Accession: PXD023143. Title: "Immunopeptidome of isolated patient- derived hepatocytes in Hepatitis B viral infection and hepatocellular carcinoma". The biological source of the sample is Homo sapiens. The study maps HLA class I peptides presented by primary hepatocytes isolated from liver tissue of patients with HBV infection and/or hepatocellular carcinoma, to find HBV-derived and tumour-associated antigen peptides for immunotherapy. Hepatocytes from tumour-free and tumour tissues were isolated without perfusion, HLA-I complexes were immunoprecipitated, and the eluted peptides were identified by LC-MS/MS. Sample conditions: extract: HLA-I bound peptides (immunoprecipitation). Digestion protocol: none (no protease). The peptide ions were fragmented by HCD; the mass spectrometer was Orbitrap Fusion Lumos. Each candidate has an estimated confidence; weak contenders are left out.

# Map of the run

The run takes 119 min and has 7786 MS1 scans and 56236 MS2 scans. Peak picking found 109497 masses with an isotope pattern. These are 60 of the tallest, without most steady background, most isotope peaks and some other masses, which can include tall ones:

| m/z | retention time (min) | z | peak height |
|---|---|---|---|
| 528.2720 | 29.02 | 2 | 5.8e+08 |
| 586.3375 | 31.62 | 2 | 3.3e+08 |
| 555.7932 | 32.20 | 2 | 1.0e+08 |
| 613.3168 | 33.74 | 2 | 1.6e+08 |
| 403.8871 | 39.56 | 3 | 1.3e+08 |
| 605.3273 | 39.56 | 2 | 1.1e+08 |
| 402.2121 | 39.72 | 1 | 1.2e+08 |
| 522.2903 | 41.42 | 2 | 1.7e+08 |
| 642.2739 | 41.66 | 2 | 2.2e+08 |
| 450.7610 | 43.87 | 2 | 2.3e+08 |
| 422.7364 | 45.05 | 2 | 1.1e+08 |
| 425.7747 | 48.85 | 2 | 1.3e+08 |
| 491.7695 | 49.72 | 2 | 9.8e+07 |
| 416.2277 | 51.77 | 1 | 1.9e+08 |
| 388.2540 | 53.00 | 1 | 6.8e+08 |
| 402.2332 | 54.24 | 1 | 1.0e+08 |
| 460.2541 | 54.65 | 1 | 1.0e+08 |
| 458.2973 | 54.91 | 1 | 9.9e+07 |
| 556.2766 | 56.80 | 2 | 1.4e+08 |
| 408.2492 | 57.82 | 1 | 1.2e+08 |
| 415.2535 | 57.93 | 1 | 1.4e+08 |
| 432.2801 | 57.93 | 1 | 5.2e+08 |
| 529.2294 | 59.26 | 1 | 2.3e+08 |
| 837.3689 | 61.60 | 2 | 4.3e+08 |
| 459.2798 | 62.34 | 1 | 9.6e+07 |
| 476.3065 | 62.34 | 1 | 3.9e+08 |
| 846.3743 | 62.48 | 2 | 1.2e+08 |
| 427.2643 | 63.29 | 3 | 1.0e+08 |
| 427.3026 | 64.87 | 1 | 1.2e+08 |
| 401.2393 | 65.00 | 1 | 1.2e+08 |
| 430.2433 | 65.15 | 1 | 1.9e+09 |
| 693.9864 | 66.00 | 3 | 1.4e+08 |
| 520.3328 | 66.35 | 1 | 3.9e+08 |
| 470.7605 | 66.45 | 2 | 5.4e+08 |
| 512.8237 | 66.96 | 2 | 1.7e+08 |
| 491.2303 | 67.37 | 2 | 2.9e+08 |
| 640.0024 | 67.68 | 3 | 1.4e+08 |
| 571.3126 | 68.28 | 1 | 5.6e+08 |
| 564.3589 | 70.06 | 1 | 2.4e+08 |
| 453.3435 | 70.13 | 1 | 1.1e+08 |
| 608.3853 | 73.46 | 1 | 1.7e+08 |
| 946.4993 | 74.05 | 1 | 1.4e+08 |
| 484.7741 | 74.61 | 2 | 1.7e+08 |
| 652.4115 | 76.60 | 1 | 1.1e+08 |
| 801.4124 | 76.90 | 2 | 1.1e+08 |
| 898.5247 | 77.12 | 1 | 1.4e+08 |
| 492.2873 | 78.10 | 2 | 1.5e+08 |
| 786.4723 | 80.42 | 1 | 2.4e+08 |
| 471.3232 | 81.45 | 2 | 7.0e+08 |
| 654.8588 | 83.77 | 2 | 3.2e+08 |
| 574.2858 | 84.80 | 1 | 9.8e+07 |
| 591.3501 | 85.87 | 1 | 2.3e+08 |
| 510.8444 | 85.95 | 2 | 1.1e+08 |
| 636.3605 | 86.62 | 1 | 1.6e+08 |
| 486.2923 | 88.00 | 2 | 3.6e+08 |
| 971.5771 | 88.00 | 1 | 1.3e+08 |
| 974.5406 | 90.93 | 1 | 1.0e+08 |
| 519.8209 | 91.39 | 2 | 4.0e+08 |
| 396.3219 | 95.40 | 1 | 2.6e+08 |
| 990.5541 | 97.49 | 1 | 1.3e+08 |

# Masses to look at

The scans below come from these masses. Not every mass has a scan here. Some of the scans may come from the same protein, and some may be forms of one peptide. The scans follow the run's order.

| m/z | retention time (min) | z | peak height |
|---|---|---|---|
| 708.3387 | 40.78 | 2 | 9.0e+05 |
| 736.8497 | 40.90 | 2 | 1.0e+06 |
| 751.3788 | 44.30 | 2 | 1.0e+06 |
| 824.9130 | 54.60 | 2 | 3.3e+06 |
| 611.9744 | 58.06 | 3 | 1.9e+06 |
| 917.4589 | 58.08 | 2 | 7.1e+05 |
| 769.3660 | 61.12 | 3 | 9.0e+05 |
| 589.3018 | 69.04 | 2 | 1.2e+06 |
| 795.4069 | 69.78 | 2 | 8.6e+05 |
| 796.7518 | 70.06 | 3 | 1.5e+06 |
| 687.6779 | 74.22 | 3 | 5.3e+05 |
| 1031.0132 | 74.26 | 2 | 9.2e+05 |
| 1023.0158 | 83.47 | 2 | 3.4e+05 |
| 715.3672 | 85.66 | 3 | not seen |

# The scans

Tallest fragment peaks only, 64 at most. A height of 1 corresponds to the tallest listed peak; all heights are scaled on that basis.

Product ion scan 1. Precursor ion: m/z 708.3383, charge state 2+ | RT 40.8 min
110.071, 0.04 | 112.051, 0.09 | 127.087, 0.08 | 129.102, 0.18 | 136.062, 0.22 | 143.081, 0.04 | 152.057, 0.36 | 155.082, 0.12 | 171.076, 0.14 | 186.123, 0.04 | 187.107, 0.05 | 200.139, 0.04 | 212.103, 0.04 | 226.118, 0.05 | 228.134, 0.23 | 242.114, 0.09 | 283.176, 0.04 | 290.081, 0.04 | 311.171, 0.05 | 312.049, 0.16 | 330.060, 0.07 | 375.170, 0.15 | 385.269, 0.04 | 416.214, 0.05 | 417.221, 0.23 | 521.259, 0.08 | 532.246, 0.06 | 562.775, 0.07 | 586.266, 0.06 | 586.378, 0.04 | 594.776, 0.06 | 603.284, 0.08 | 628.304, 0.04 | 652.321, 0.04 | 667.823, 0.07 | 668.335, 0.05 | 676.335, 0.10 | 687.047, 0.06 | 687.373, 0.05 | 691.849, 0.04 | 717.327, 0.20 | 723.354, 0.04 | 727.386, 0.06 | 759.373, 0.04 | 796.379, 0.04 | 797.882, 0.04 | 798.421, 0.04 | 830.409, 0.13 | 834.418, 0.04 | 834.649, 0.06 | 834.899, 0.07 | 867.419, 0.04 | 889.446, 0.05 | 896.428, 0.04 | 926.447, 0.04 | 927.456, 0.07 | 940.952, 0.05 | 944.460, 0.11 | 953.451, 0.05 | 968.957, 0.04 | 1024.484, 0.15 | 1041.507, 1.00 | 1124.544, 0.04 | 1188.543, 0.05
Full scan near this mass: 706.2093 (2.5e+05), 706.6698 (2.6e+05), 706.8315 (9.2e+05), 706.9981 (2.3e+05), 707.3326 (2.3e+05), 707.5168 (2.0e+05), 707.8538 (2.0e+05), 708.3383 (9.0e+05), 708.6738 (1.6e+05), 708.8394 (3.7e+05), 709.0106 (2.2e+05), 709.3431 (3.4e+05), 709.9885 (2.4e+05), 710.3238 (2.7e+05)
Explained peaks:
| m/z | ion |
|---|---|
| 417.22 | y3 |
| 532.25 | y4 |
| 603.28 | y5 |
| 717.33 | y6 |
| 830.41 | y7 |
| 944.46 | y8 |
| 1041.51 | y9 |
| 521.26 | y9++ |
| 1188.54 | y10 |
| 594.78 | y10++ |
| 228.13 | b2 |
| 375.17 | b3 |
| 586.27 | b5 |
| 926.45 | y8-H2O |
| 1024.48 | y9-NH3 |
| 1124.54 | y10-CH4SO |
| 562.78 | y10-CH4SO++ |
| 311.17 | b3-CH4SO |
| 200.14 | a2 |
| 676.34 | precursor-CH4SO++ |
| 212.10 | int PN |
First choice: LNM(ox)PNLNADQRN (confidence 0.99)
Source protein: Immunoglobulin G-binding protein A (spa, P38507, Staphylococcus aureus), a common contaminant

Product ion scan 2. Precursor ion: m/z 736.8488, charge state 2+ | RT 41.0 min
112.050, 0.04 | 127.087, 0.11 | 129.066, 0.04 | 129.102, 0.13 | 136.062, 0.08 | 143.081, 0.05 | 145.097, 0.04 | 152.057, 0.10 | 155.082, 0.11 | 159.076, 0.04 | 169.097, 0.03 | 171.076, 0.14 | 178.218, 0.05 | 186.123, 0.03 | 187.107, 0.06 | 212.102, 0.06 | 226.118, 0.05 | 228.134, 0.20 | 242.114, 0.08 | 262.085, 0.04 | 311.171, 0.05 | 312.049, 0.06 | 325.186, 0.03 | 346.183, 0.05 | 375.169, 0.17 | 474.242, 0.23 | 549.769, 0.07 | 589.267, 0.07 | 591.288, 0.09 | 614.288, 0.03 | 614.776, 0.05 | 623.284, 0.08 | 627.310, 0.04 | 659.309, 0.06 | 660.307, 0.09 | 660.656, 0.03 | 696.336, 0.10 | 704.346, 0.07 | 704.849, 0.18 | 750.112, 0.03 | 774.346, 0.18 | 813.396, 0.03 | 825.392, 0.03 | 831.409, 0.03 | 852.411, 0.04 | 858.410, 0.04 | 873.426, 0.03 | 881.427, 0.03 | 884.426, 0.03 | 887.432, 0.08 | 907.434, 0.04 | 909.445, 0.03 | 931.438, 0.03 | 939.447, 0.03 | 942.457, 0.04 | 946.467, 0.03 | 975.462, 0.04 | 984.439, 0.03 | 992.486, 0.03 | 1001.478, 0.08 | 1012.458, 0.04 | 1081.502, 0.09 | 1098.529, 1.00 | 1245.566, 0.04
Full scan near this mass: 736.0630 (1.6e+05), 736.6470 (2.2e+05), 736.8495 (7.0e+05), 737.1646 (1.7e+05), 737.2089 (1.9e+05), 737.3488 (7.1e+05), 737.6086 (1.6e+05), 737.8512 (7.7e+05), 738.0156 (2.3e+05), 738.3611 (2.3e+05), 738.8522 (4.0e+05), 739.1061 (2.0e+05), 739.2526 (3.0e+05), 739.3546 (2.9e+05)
Relative to scan 1, the neutral mass is about 57.02 Da heavier. Recurring here: that scan's b2 and b3. Moved by the same mass: scan 1's y3 to 474.24 (y4 here), y4 to 589.27 (y5 here), y5 to 660.31 (y6 here), y6 to 774.35 (y7 here), y7 to 887.43 (y8 here).
Explained peaks:
| m/z | ion |
|---|---|
| 346.18 | y3 |
| 474.24 | y4 |
| 589.27 | y5 |
| 660.31 | y6 |
| 774.35 | y7 |
| 887.43 | y8 |
| 1001.48 | y9 |
| 1098.53 | y10 |
| 549.77 | y10++ |
| 1245.57 | y11 |
| 623.28 | y11++ |
| 228.13 | b2 |
| 375.17 | b3 |
| 813.40 | b7 |
| 884.43 | b8 |
| 984.44 | y9-NH3 |
| 1081.50 | y10-NH3 |
| 591.29 | y11-CH4SO++ |
| 614.29 | y11-H2O++ |
| 614.78 | y11-NH3++ |
| 311.17 | b3-CH4SO |
| 704.85 | precursor-CH4SO++ |
| 212.10 | int PN |
| 262.09 | int NM(ox) |
| 325.19 | int PNL |
First choice: LNM(ox)PNLNADQRNG (confidence 0.99)
Source protein: Immunoglobulin G-binding protein A (spa, P38507, Staphylococcus aureus), a common contaminant

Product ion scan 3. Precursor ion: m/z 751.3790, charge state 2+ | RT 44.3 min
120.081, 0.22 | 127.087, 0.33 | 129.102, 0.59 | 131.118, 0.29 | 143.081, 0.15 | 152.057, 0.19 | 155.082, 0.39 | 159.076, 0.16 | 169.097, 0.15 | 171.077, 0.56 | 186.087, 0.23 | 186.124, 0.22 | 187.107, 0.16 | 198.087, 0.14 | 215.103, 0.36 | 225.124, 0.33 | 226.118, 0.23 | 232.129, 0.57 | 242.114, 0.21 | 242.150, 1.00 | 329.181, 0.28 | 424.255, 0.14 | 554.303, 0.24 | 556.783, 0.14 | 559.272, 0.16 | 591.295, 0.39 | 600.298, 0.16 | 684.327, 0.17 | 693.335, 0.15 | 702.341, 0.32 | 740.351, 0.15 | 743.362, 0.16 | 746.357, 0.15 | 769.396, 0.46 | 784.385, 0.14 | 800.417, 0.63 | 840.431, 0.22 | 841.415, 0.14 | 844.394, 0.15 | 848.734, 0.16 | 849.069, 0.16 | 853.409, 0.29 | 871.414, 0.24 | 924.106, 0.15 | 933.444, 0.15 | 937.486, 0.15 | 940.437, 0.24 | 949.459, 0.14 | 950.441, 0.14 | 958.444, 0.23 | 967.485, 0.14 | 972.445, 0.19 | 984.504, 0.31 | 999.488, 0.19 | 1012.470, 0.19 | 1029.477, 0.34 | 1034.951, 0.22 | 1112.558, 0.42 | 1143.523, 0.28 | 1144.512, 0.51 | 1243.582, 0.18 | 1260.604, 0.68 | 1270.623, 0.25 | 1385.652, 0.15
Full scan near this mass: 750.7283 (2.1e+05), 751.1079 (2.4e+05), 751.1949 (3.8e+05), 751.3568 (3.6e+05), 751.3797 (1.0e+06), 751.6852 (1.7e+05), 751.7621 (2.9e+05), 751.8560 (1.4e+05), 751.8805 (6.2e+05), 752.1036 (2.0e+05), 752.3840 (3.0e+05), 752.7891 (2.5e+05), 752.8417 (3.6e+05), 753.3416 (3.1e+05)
Explained peaks:
| m/z | ion |
|---|---|
| 232.13 | y2 |
| 702.34 | y7 |
| 1260.60 | y12 |
| 242.15 | b2 |
| 329.18 | b3 |
| 800.42 | b7 |
| 984.50 | b9 |
| 1112.56 | b10 |
| 556.78 | b10++ |
| 600.30 | b11++ |
| 1270.62 | b12 |
| 215.10 | y2-NH3 |
| 684.33 | y7-H2O |
| 1243.58 | y12-NH3 |
| 225.12 | b2-NH3 |
| 424.26 | b4-H2O |
| 591.30 | b11-H2O++ |
First choice: IQSLKDDPSQSANV (confidence 0.99)
Source protein: Immunoglobulin G-binding protein A (spa, P38507, Staphylococcus aureus), a common contaminant

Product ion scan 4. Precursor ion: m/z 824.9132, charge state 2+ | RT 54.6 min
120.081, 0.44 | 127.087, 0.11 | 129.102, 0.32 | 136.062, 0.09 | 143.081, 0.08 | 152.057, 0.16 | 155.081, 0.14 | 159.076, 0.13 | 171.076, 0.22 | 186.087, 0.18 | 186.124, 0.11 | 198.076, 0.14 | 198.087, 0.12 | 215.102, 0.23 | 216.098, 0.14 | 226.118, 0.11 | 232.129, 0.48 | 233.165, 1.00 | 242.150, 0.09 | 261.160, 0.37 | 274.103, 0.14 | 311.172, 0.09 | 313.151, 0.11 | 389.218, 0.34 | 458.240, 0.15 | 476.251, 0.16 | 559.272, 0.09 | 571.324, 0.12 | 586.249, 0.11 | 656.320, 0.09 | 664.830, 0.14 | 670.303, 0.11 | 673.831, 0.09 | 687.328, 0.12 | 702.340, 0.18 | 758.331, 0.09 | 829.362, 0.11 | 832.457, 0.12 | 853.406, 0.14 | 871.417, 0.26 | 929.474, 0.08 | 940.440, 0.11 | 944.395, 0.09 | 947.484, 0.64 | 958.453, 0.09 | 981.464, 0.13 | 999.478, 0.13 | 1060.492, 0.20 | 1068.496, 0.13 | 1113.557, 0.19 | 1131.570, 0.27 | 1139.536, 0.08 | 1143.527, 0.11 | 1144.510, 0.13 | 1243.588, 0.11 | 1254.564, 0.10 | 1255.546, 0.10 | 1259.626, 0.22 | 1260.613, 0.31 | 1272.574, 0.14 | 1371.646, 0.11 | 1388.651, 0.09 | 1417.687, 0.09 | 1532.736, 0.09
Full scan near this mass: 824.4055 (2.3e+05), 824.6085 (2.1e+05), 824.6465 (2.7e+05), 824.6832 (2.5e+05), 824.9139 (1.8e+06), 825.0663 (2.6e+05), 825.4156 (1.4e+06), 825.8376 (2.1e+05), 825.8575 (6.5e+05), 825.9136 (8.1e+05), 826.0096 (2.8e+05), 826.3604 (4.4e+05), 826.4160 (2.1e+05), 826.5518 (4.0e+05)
Relative to scan 3, this peptide measures about 147.07 Da heavier. Recurring here: scan 3's y2, y7 and y12. Moved by the same mass: that scan's b2 to 389.22 (b3 here), b3 to 476.25 (b4 here), b7 to 947.48 (b8 here), b9 to 1131.57 (b10 here), b10 to 1259.63 (b11 here).
Explained peaks:
| m/z | ion |
|---|---|
| 232.13 | y2 |
| 702.34 | y7 |
| 1060.49 | y10 |
| 1260.61 | y12 |
| 261.16 | b2 |
| 389.22 | b3 |
| 476.25 | b4 |
| 832.46 | b7 |
| 947.48 | b8 |
| 1131.57 | b10 |
| 1259.63 | b11 |
| 673.83 | b12++ |
| 1417.69 | b13 |
| 215.10 | y2-NH3 |
| 1243.59 | y12-NH3 |
| 1371.65 | y13-NH3 |
| 458.24 | b4-H2O |
| 571.32 | b5-H2O |
| 929.47 | b8-H2O |
| 1113.56 | b10-H2O |
| 664.83 | b12-H2O++ |
| 233.17 | a2 |
| 159.08 | int SA |
| 186.09 | int AN |
| 198.09 | int QS-H2O |
| 216.10 | int QS |
| 242.15 | int IQ |
| 313.15 | int PSQ |
| 120.08 | Imm-F |
First choice: FIQSLKDDPSQSANV (confidence 0.99)
Source protein: Immunoglobulin G-binding protein A (spa, P38507, Staphylococcus aureus), a common contaminant

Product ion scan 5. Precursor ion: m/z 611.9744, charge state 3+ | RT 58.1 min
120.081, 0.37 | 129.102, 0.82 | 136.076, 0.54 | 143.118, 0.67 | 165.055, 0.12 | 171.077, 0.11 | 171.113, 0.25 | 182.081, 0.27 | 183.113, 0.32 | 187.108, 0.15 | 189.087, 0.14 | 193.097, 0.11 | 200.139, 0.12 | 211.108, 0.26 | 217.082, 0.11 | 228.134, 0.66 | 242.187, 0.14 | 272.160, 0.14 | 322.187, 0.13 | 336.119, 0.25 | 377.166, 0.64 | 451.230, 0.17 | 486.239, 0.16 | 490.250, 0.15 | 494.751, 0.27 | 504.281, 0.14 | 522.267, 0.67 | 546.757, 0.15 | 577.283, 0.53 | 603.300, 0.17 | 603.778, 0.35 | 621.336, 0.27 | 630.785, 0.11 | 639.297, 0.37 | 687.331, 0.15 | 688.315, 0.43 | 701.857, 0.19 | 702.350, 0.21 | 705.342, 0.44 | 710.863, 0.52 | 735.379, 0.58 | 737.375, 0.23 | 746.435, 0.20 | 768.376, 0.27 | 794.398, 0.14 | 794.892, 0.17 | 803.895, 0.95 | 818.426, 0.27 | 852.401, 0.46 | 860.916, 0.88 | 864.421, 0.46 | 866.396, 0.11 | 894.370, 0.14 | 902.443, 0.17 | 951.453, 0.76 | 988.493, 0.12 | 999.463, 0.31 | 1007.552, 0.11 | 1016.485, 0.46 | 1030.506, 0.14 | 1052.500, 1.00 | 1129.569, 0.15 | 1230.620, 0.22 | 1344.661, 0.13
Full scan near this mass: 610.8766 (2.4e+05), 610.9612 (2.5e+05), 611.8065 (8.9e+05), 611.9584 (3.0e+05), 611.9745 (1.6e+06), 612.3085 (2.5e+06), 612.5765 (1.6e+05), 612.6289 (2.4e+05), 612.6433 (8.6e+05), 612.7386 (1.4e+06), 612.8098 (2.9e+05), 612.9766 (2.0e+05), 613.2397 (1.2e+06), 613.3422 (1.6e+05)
Explained peaks:
| m/z | ion |
|---|---|
| 377.17 | y3 |
| 189.09 | y3++ |
| 490.25 | y4 |
| 577.28 | y5 |
| 705.34 | y6 |
| 818.43 | y7 |
| 710.86 | y12++ |
| 768.38 | y13++ |
| 803.90 | y14++ |
| 860.92 | y15++ |
| 228.13 | b2 |
| 1016.49 | b9 |
| 1129.57 | b10 |
| 1344.66 | b12 |
| 687.33 | y6-H2O |
| 688.32 | y6-NH3 |
| 701.86 | y12-H2O++ |
| 702.35 | y12-NH3++ |
| 794.89 | y14-H2O++ |
| 211.11 | b2-NH3 |
| 852.40 | b8-NH3 |
| 999.46 | b9-NH3 |
| 200.14 | a2 |
| 988.49 | a9 |
| 242.19 | int LK |
| 120.08 | Imm-F |
First choice: LNADQRNGFIQSLKDD (confidence 0.99)
Source protein: Immunoglobulin G-binding protein A (spa, P38507, Staphylococcus aureus), a common contaminant
Apparently also in the isolation window: GITSENVAERF [z=2] - b2 171.11, b3 272.16, y2 322.19, y3 451.23, y4 522.27, y5 621.34, y6 735.38, y7 864.42, y8 951.45, y9 1052.50

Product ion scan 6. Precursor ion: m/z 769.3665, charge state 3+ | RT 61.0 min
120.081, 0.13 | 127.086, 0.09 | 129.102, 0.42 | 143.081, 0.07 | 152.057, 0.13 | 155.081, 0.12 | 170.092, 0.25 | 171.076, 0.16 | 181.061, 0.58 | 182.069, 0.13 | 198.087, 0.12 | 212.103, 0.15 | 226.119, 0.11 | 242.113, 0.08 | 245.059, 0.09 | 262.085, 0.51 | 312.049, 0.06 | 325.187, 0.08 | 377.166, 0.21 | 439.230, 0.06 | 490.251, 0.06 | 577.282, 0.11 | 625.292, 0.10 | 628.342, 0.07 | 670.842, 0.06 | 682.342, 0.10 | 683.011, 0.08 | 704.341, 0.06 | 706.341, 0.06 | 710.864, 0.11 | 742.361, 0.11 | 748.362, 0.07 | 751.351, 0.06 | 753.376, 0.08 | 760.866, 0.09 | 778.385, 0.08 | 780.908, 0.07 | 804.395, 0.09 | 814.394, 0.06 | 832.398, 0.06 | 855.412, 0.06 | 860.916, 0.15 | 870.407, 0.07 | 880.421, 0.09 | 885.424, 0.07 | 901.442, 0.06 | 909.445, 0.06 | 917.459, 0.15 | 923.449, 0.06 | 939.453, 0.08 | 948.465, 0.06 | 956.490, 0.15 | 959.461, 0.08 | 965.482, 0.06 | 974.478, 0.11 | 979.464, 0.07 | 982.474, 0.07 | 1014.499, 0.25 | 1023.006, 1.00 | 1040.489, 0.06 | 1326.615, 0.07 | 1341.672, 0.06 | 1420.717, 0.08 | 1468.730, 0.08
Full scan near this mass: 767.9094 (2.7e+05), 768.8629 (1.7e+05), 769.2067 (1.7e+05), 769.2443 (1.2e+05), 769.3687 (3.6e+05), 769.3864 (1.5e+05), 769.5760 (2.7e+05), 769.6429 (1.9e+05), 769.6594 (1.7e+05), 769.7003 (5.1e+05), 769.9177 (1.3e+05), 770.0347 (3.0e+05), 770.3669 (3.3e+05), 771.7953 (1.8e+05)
Compared with scan 5, this peptide measures about 472.18 Da heavier. Recurring here: that scan's y3, y4, y5, y12++ and y15++.
Explained peaks:
| m/z | ion |
|---|---|
| 377.17 | y3 |
| 490.25 | y4 |
| 577.28 | y5 |
| 1420.72 | y12 |
| 710.86 | y12++ |
| 860.92 | y15++ |
| 917.46 | y16++ |
| 974.48 | y17++ |
| 1023.01 | y18++ |
| 682.34 | y18+++ |
| 262.09 | b2 |
| 948.47 | y8-NH3 |
| 1014.50 | y18-NH3++ |
| 198.09 | b2-CH4SO |
| 245.06 | b2-NH3 |
| 325.19 | int PNL |
| 439.23 | int PNLN |
| 625.29 | int PNLNAD |
| 120.08 | Imm-F |
First choice: NM(ox)PNLNADQRNGFIQSLKDD (confidence 0.90)
Source protein: Immunoglobulin G-binding protein A (spa, P38507, Staphylococcus aureus), a common contaminant

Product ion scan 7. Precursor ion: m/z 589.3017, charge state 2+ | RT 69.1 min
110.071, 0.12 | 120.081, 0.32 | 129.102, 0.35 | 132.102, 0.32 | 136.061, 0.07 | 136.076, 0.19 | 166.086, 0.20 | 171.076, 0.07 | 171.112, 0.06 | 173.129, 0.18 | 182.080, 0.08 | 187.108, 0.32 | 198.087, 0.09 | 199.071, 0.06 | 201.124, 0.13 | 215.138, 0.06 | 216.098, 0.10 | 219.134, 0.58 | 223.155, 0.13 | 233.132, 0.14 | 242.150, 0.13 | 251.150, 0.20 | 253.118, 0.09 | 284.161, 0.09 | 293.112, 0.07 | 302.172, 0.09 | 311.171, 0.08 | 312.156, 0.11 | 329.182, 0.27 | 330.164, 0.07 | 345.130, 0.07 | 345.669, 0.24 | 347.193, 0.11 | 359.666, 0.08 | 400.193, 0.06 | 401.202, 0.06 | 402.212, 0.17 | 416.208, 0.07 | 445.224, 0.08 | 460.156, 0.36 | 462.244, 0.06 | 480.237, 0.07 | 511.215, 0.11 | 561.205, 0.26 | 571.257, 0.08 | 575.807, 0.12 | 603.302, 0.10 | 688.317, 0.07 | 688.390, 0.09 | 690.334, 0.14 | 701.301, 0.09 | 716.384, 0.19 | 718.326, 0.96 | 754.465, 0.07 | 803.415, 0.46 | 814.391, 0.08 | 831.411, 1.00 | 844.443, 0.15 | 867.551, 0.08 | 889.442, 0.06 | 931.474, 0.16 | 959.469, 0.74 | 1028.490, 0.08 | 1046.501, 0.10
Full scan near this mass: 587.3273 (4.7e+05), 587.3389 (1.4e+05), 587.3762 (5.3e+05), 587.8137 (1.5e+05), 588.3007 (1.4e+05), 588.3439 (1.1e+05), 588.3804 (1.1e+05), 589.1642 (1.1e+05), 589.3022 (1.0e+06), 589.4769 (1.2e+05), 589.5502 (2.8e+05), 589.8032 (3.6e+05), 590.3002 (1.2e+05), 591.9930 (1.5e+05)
Explained peaks:
| m/z | ion |
|---|---|
| 132.10 | y1 |
| 219.13 | y2 |
| 347.19 | y3 |
| 400.19 | b3 |
| 571.26 | b5 |
| 718.33 | b6 |
| 359.67 | b6++ |
| 831.41 | b7 |
| 416.21 | b7++ |
| 959.47 | b8 |
| 480.24 | b8++ |
| 1046.50 | b9 |
| 201.12 | y2-H2O |
| 329.18 | y3-H2O |
| 330.16 | y3-NH3 |
| 701.30 | b6-NH3 |
| 814.39 | b7-NH3 |
| 1028.49 | b9-H2O |
| 216.10 | a2 |
| 690.33 | a6 |
| 803.42 | a7 |
| 931.47 | a8 |
| 242.15 | int IQ |
| 120.08 | Imm-F |
First choice: DQRNGFIQSL (confidence 0.99)
Source protein: Immunoglobulin G-binding protein A (spa, P38507, Staphylococcus aureus), a common contaminant

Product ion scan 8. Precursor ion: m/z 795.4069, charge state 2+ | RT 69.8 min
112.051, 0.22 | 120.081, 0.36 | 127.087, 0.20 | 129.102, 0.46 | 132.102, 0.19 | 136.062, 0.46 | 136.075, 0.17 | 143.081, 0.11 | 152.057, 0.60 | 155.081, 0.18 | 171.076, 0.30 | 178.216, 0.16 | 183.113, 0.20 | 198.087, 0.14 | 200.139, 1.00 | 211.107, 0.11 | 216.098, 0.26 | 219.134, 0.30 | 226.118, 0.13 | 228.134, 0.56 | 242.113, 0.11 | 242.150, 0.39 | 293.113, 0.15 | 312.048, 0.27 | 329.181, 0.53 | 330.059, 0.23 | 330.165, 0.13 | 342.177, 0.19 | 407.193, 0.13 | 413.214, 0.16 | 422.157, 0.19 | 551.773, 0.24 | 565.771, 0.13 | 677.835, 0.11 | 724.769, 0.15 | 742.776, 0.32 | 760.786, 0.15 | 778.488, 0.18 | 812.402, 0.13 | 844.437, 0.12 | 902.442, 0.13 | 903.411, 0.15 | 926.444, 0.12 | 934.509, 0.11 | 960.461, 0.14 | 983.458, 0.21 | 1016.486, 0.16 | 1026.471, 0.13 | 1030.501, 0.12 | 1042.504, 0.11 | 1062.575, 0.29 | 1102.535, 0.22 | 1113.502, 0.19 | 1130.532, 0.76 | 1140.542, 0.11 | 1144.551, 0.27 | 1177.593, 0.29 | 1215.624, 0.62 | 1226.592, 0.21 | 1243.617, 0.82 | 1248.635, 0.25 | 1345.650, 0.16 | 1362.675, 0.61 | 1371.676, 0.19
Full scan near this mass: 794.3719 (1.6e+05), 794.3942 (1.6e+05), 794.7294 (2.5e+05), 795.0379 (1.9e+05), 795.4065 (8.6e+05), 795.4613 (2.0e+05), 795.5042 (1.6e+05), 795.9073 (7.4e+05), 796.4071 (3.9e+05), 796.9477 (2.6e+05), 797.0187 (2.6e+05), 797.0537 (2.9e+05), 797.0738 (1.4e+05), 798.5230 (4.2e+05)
Compared with scan 7, this peptide measures about 412.21 Da heavier. Recurring here: scan 7's y1 and y2. Moved by the same mass, divided by the ion's charge: scan 7's b3 to 812.40 (b7 here), b5 to 983.46 (b9 here), b6 to 1130.53 (b10 here), b6++ to 565.77 (b10++ here), b7 to 1243.62 (b11 here).
Explained peaks:
| m/z | ion |
|---|---|
| 132.10 | y1 |
| 219.13 | y2 |
| 934.51 | y8 |
| 1062.58 | y9 |
| 1177.59 | y10 |
| 1248.64 | y11 |
| 1362.68 | y12 |
| 228.13 | b2 |
| 342.18 | b3 |
| 413.21 | b4 |
| 812.40 | b7 |
| 926.44 | b8 |
| 983.46 | b9 |
| 1130.53 | b10 |
| 565.77 | b10++ |
| 1243.62 | b11 |
| 1371.68 | b12 |
| 329.18 | y3-H2O |
| 330.17 | y3-NH3 |
| 1345.65 | y12-NH3 |
| 211.11 | b2-NH3 |
| 1113.50 | b10-NH3 |
| 1226.59 | b11-NH3 |
| 677.84 | b12-NH3++ |
| 200.14 | a2 |
| 1102.54 | a10 |
| 1215.62 | a11 |
| 198.09 | int QS-H2O |
| 216.10 | int QS |
| 242.15 | int IQ |
| 120.08 | Imm-F |
First choice: NLNADQRNGFIQSL (confidence 0.99)
Source protein: Immunoglobulin G-binding protein A (spa, P38507, Staphylococcus aureus), a common contaminant

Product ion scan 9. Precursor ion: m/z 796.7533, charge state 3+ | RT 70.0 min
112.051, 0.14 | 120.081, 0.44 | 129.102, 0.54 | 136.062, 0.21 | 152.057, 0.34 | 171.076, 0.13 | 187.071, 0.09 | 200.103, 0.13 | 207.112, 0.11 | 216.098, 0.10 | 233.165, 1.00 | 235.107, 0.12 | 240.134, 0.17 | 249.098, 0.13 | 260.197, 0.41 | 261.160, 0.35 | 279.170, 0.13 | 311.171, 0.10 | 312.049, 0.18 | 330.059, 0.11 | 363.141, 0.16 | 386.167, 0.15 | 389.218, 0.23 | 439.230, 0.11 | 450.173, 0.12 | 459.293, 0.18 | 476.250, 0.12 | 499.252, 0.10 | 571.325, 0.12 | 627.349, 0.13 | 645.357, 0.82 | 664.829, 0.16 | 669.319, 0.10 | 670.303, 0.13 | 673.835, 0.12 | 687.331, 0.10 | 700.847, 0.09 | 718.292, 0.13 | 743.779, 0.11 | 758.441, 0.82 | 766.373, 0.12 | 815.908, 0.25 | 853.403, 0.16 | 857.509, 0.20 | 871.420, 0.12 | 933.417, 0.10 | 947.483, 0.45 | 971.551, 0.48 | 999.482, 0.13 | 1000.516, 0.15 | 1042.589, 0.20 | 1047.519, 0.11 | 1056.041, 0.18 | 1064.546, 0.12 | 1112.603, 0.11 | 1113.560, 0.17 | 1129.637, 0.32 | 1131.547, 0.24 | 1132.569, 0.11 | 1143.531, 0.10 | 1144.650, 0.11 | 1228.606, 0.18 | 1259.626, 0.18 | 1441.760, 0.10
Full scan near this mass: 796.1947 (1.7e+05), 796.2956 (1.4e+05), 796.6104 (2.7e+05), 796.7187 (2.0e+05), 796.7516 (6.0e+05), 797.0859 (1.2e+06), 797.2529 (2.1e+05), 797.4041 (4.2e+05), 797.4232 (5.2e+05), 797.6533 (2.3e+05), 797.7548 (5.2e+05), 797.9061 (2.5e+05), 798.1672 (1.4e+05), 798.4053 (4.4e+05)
Against scan 4, this peptide measures about 739.43 Da heavier. Recurring here: that scan's b2, b3, b4, b8, b11 and b12++. Moved by the same mass: scan 4's y2 to 971.55 (y9 here), y7 to 1441.76 (y14 here).
Explained peaks:
| m/z | ion |
|---|---|
| 260.20 | y2 |
| 459.29 | y4 |
| 645.36 | y6 |
| 758.44 | y7 |
| 857.51 | y8 |
| 971.55 | y9 |
| 1042.59 | y10 |
| 1441.76 | y14 |
| 1000.52 | y19++ |
| 1064.55 | y20++ |
| 261.16 | b2 |
| 389.22 | b3 |
| 476.25 | b4 |
| 947.48 | b8 |
| 1259.63 | b11 |
| 673.84 | b12++ |
| 766.37 | b14++ |
| 815.91 | b15++ |
| 627.35 | y6-H2O |
| 1112.60 | y11-NH3 |
| 571.33 | b5-H2O |
| 1113.56 | b10-H2O |
| 664.83 | b12-H2O++ |
| 233.17 | a2 |
| 187.07 | int GE |
| 200.10 | int AQ |
| 216.10 | int QS |
| 386.17 | int GEAQ |
| 120.08 | Imm-F |
First choice: FIQSLKDDPSQSANVLGEAQKL (confidence 0.99)
Source protein: Immunoglobulin G-binding protein A (spa, P38507, Staphylococcus aureus), a common contaminant

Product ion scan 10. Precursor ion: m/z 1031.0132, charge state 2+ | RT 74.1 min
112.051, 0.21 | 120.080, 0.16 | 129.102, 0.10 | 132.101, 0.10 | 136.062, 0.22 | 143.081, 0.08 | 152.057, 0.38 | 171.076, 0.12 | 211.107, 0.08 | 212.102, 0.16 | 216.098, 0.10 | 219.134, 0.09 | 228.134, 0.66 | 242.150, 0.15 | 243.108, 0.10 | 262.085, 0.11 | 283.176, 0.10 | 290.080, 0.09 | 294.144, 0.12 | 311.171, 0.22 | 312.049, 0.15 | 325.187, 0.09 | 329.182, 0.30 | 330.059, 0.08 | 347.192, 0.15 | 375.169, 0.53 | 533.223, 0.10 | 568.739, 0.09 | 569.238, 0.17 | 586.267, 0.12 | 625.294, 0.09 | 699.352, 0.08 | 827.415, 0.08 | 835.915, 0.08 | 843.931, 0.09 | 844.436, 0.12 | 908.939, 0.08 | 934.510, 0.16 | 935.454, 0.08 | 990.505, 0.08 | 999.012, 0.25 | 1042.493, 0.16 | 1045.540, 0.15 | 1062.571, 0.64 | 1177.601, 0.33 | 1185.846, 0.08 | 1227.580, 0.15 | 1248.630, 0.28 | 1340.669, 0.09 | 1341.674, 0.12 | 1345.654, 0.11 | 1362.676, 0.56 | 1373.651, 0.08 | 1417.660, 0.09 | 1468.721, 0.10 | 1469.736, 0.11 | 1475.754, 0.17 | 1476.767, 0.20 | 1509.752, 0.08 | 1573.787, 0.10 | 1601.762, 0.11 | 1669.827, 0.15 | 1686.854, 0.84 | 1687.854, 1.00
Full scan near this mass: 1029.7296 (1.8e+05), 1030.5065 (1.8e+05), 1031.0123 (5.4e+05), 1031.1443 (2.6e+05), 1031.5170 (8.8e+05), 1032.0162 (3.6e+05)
Relative to scan 2, this peptide measures about 588.33 Da heavier. The peaks in common include that scan's b2 and b3. Shifted by that mass: scan 2's y3 to 934.51 (y8 here), y4 to 1062.57 (y9 here), y5 to 1177.60 (y10 here), y6 to 1248.63 (y11 here), y7 to 1362.68 (y12 here).
Explained peaks:
| m/z | ion |
|---|---|
| 132.10 | y1 |
| 219.13 | y2 |
| 347.19 | y3 |
| 934.51 | y8 |
| 1062.57 | y9 |
| 1177.60 | y10 |
| 1248.63 | y11 |
| 1362.68 | y12 |
| 1475.75 | y13 |
| 1686.85 | y15 |
| 843.93 | y15++ |
| 228.13 | b2 |
| 375.17 | b3 |
| 586.27 | b5 |
| 699.35 | b6 |
| 1601.76 | b14 |
| 329.18 | y3-H2O |
| 1045.54 | y9-NH3 |
| 1345.65 | y12-NH3 |
| 1669.83 | y15-NH3 |
| 908.94 | y16-NH3++ |
| 211.11 | b2-NH3 |
| 311.17 | b3-CH4SO |
| 569.24 | b5-NH3 |
| 935.45 | b9-CH4SO |
| 999.01 | precursor-CH4SO++ |
| 212.10 | int PN |
| 216.10 | int QS |
| 242.15 | int IQ |
| 262.09 | int NM(ox) |
| 325.19 | int PNL |
| 625.29 | int PNLNAD |
| 120.08 | Imm-F |
| 844.44 | y15++ iso1 |
| 1476.77 | y13 iso1 |
| 1687.85 | y15 iso1 |
First choice: LNM(ox)PNLNADQRNGFIQSL (confidence 0.99)
Source protein: Immunoglobulin G-binding protein A (spa, P38507, Staphylococcus aureus), a common contaminant

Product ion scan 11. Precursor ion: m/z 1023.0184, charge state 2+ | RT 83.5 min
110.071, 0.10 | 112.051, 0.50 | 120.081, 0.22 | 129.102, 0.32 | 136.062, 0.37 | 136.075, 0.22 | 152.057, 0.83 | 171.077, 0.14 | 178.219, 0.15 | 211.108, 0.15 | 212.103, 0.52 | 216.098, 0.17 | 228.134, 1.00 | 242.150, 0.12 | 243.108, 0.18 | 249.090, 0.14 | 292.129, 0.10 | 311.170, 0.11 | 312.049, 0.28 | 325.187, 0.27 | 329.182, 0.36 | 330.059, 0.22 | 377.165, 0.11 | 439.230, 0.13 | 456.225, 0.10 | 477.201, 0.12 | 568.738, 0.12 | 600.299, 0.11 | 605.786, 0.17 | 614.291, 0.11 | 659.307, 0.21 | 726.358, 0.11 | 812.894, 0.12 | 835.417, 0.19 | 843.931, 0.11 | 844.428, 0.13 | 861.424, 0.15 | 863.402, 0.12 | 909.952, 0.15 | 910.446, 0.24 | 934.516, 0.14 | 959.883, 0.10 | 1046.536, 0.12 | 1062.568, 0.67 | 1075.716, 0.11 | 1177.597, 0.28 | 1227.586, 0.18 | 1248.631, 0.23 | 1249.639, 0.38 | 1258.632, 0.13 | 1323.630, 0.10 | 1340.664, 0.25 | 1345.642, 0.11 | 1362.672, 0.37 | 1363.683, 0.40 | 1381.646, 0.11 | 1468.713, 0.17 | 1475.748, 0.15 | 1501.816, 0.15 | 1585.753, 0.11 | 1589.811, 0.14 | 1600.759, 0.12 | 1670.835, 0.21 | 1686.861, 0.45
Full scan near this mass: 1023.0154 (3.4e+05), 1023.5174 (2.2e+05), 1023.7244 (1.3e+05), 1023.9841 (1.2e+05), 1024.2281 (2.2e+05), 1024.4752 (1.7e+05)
Relative to scan 10, the neutral mass is about 15.99 Da lighter. Shared peaks include scan 10's y8, y9, y10, y11, y12, y13, y15 and y15++. Shifted by that mass: scan 10's b14 to 1585.75.
Explained peaks:
| m/z | ion |
|---|---|
| 934.52 | y8 |
| 1062.57 | y9 |
| 1177.60 | y10 |
| 1248.63 | y11 |
| 1362.67 | y12 |
| 1475.75 | y13 |
| 1589.81 | y14 |
| 1686.86 | y15 |
| 843.93 | y15++ |
| 228.13 | b2 |
| 456.23 | b4 |
| 1381.65 | b12 |
| 1585.75 | b14 |
| 329.18 | y3-H2O |
| 1345.64 | y12-NH3 |
| 835.42 | y15-NH3++ |
| 211.11 | b2-NH3 |
| 325.19 | int PNL |
| 439.23 | int PNLN |
| 120.08 | Imm-F |
| 844.43 | y15++ iso1 |
| 1363.68 | y12 iso1 |
First choice: LNMPNLNADQRNGFIQSL (confidence 0.99)
Source protein: Immunoglobulin G-binding protein A (spa, P38507, Staphylococcus aureus), a common contaminant

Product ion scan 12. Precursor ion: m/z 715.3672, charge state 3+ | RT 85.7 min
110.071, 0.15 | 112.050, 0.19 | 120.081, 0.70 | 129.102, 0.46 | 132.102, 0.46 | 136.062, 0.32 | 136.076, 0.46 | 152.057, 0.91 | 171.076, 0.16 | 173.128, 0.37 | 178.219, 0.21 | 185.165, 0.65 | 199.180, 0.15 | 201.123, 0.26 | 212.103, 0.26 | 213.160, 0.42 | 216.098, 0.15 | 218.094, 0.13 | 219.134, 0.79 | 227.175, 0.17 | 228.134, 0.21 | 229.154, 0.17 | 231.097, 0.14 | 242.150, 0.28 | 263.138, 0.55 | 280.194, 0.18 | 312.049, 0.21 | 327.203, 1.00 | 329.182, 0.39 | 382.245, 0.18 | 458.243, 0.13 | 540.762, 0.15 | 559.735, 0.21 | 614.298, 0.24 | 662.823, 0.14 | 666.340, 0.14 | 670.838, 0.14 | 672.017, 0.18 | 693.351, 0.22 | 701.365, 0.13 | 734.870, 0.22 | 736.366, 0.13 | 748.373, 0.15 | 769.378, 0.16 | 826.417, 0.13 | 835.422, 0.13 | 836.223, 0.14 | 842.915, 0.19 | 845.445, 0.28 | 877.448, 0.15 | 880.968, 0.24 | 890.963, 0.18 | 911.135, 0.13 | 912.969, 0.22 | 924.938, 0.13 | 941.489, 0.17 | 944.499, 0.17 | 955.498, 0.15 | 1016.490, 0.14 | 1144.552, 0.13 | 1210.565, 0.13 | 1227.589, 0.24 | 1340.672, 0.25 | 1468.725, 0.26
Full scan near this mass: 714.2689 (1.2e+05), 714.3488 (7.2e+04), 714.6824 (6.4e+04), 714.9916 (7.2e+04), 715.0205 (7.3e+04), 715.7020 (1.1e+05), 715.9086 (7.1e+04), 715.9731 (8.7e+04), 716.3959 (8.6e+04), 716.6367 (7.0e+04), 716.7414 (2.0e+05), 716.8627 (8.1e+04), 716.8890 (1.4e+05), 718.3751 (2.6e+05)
Compared with scan 8, the neutral mass is about 554.28 Da heavier. Shared peaks include scan 8's y1 and y2. Shifted by that mass, divided by the ion's charge: that scan's b10++ to 842.92 (b15++ here).
Explained peaks:
| m/z | ion |
|---|---|
| 132.10 | y1 |
| 219.13 | y2 |
| 213.16 | b2 |
| 327.20 | b3 |
| 458.24 | b4 |
| 769.38 | b14++ |
| 842.92 | b15++ |
| 201.12 | y2-H2O |
| 329.18 | y3-H2O |
| 835.42 | y15-NH3++ |
| 185.17 | a2 |
| 120.08 | Imm-F |
First choice: VLNMPNLNADQRNGFIQSL (confidence 0.90)
Source protein: Immunoglobulin G-binding protein A (spa, P38507, Staphylococcus aureus), a common contaminant

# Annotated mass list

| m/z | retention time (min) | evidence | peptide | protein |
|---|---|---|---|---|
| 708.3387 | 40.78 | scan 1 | LNM(ox)PNLNADQRN | spa of Staphylococcus aureus, a contaminant |
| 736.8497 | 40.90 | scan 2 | LNM(ox)PNLNADQRNG | spa of Staphylococcus aureus, a contaminant |
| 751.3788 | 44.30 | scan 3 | IQSLKDDPSQSANV | spa of Staphylococcus aureus, a contaminant |
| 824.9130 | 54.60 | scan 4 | FIQSLKDDPSQSANV | spa of Staphylococcus aureus, a contaminant |
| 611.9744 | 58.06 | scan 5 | LNADQRNGFIQSLKDD | spa of Staphylococcus aureus, a contaminant |
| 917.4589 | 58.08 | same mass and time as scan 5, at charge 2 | LNADQRNGFIQSLKDD | spa of Staphylococcus aureus, a contaminant |
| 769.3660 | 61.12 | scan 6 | NM(ox)PNLNADQRNGFIQSLKDD | spa of Staphylococcus aureus, a contaminant |
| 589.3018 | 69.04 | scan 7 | DQRNGFIQSL | spa of Staphylococcus aureus, a contaminant |
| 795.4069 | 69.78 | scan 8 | NLNADQRNGFIQSL | spa of Staphylococcus aureus, a contaminant |
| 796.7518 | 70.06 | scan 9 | FIQSLKDDPSQSANVLGEAQKL | spa of Staphylococcus aureus, a contaminant |
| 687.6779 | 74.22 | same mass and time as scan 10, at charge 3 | LNM(ox)PNLNADQRNGFIQSL | spa of Staphylococcus aureus, a contaminant |
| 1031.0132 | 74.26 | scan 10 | LNM(ox)PNLNADQRNGFIQSL | spa of Staphylococcus aureus, a contaminant |
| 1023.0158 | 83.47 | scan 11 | LNMPNLNADQRNGFIQSL | spa of Staphylococcus aureus, a contaminant |
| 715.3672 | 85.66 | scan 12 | VLNMPNLNADQRNGFIQSL | spa of Staphylococcus aureus, a contaminant |

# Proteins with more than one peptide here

- Scans 1, 2, 3, 4, 5, 6, 7, 8, 9, 10, 11 and 12: 11 peptides of Immunoglobulin G-binding protein A (spa, P38507, Staphylococcus aureus), a common contaminant. These scans cover residues 50-85 of its 508 residues.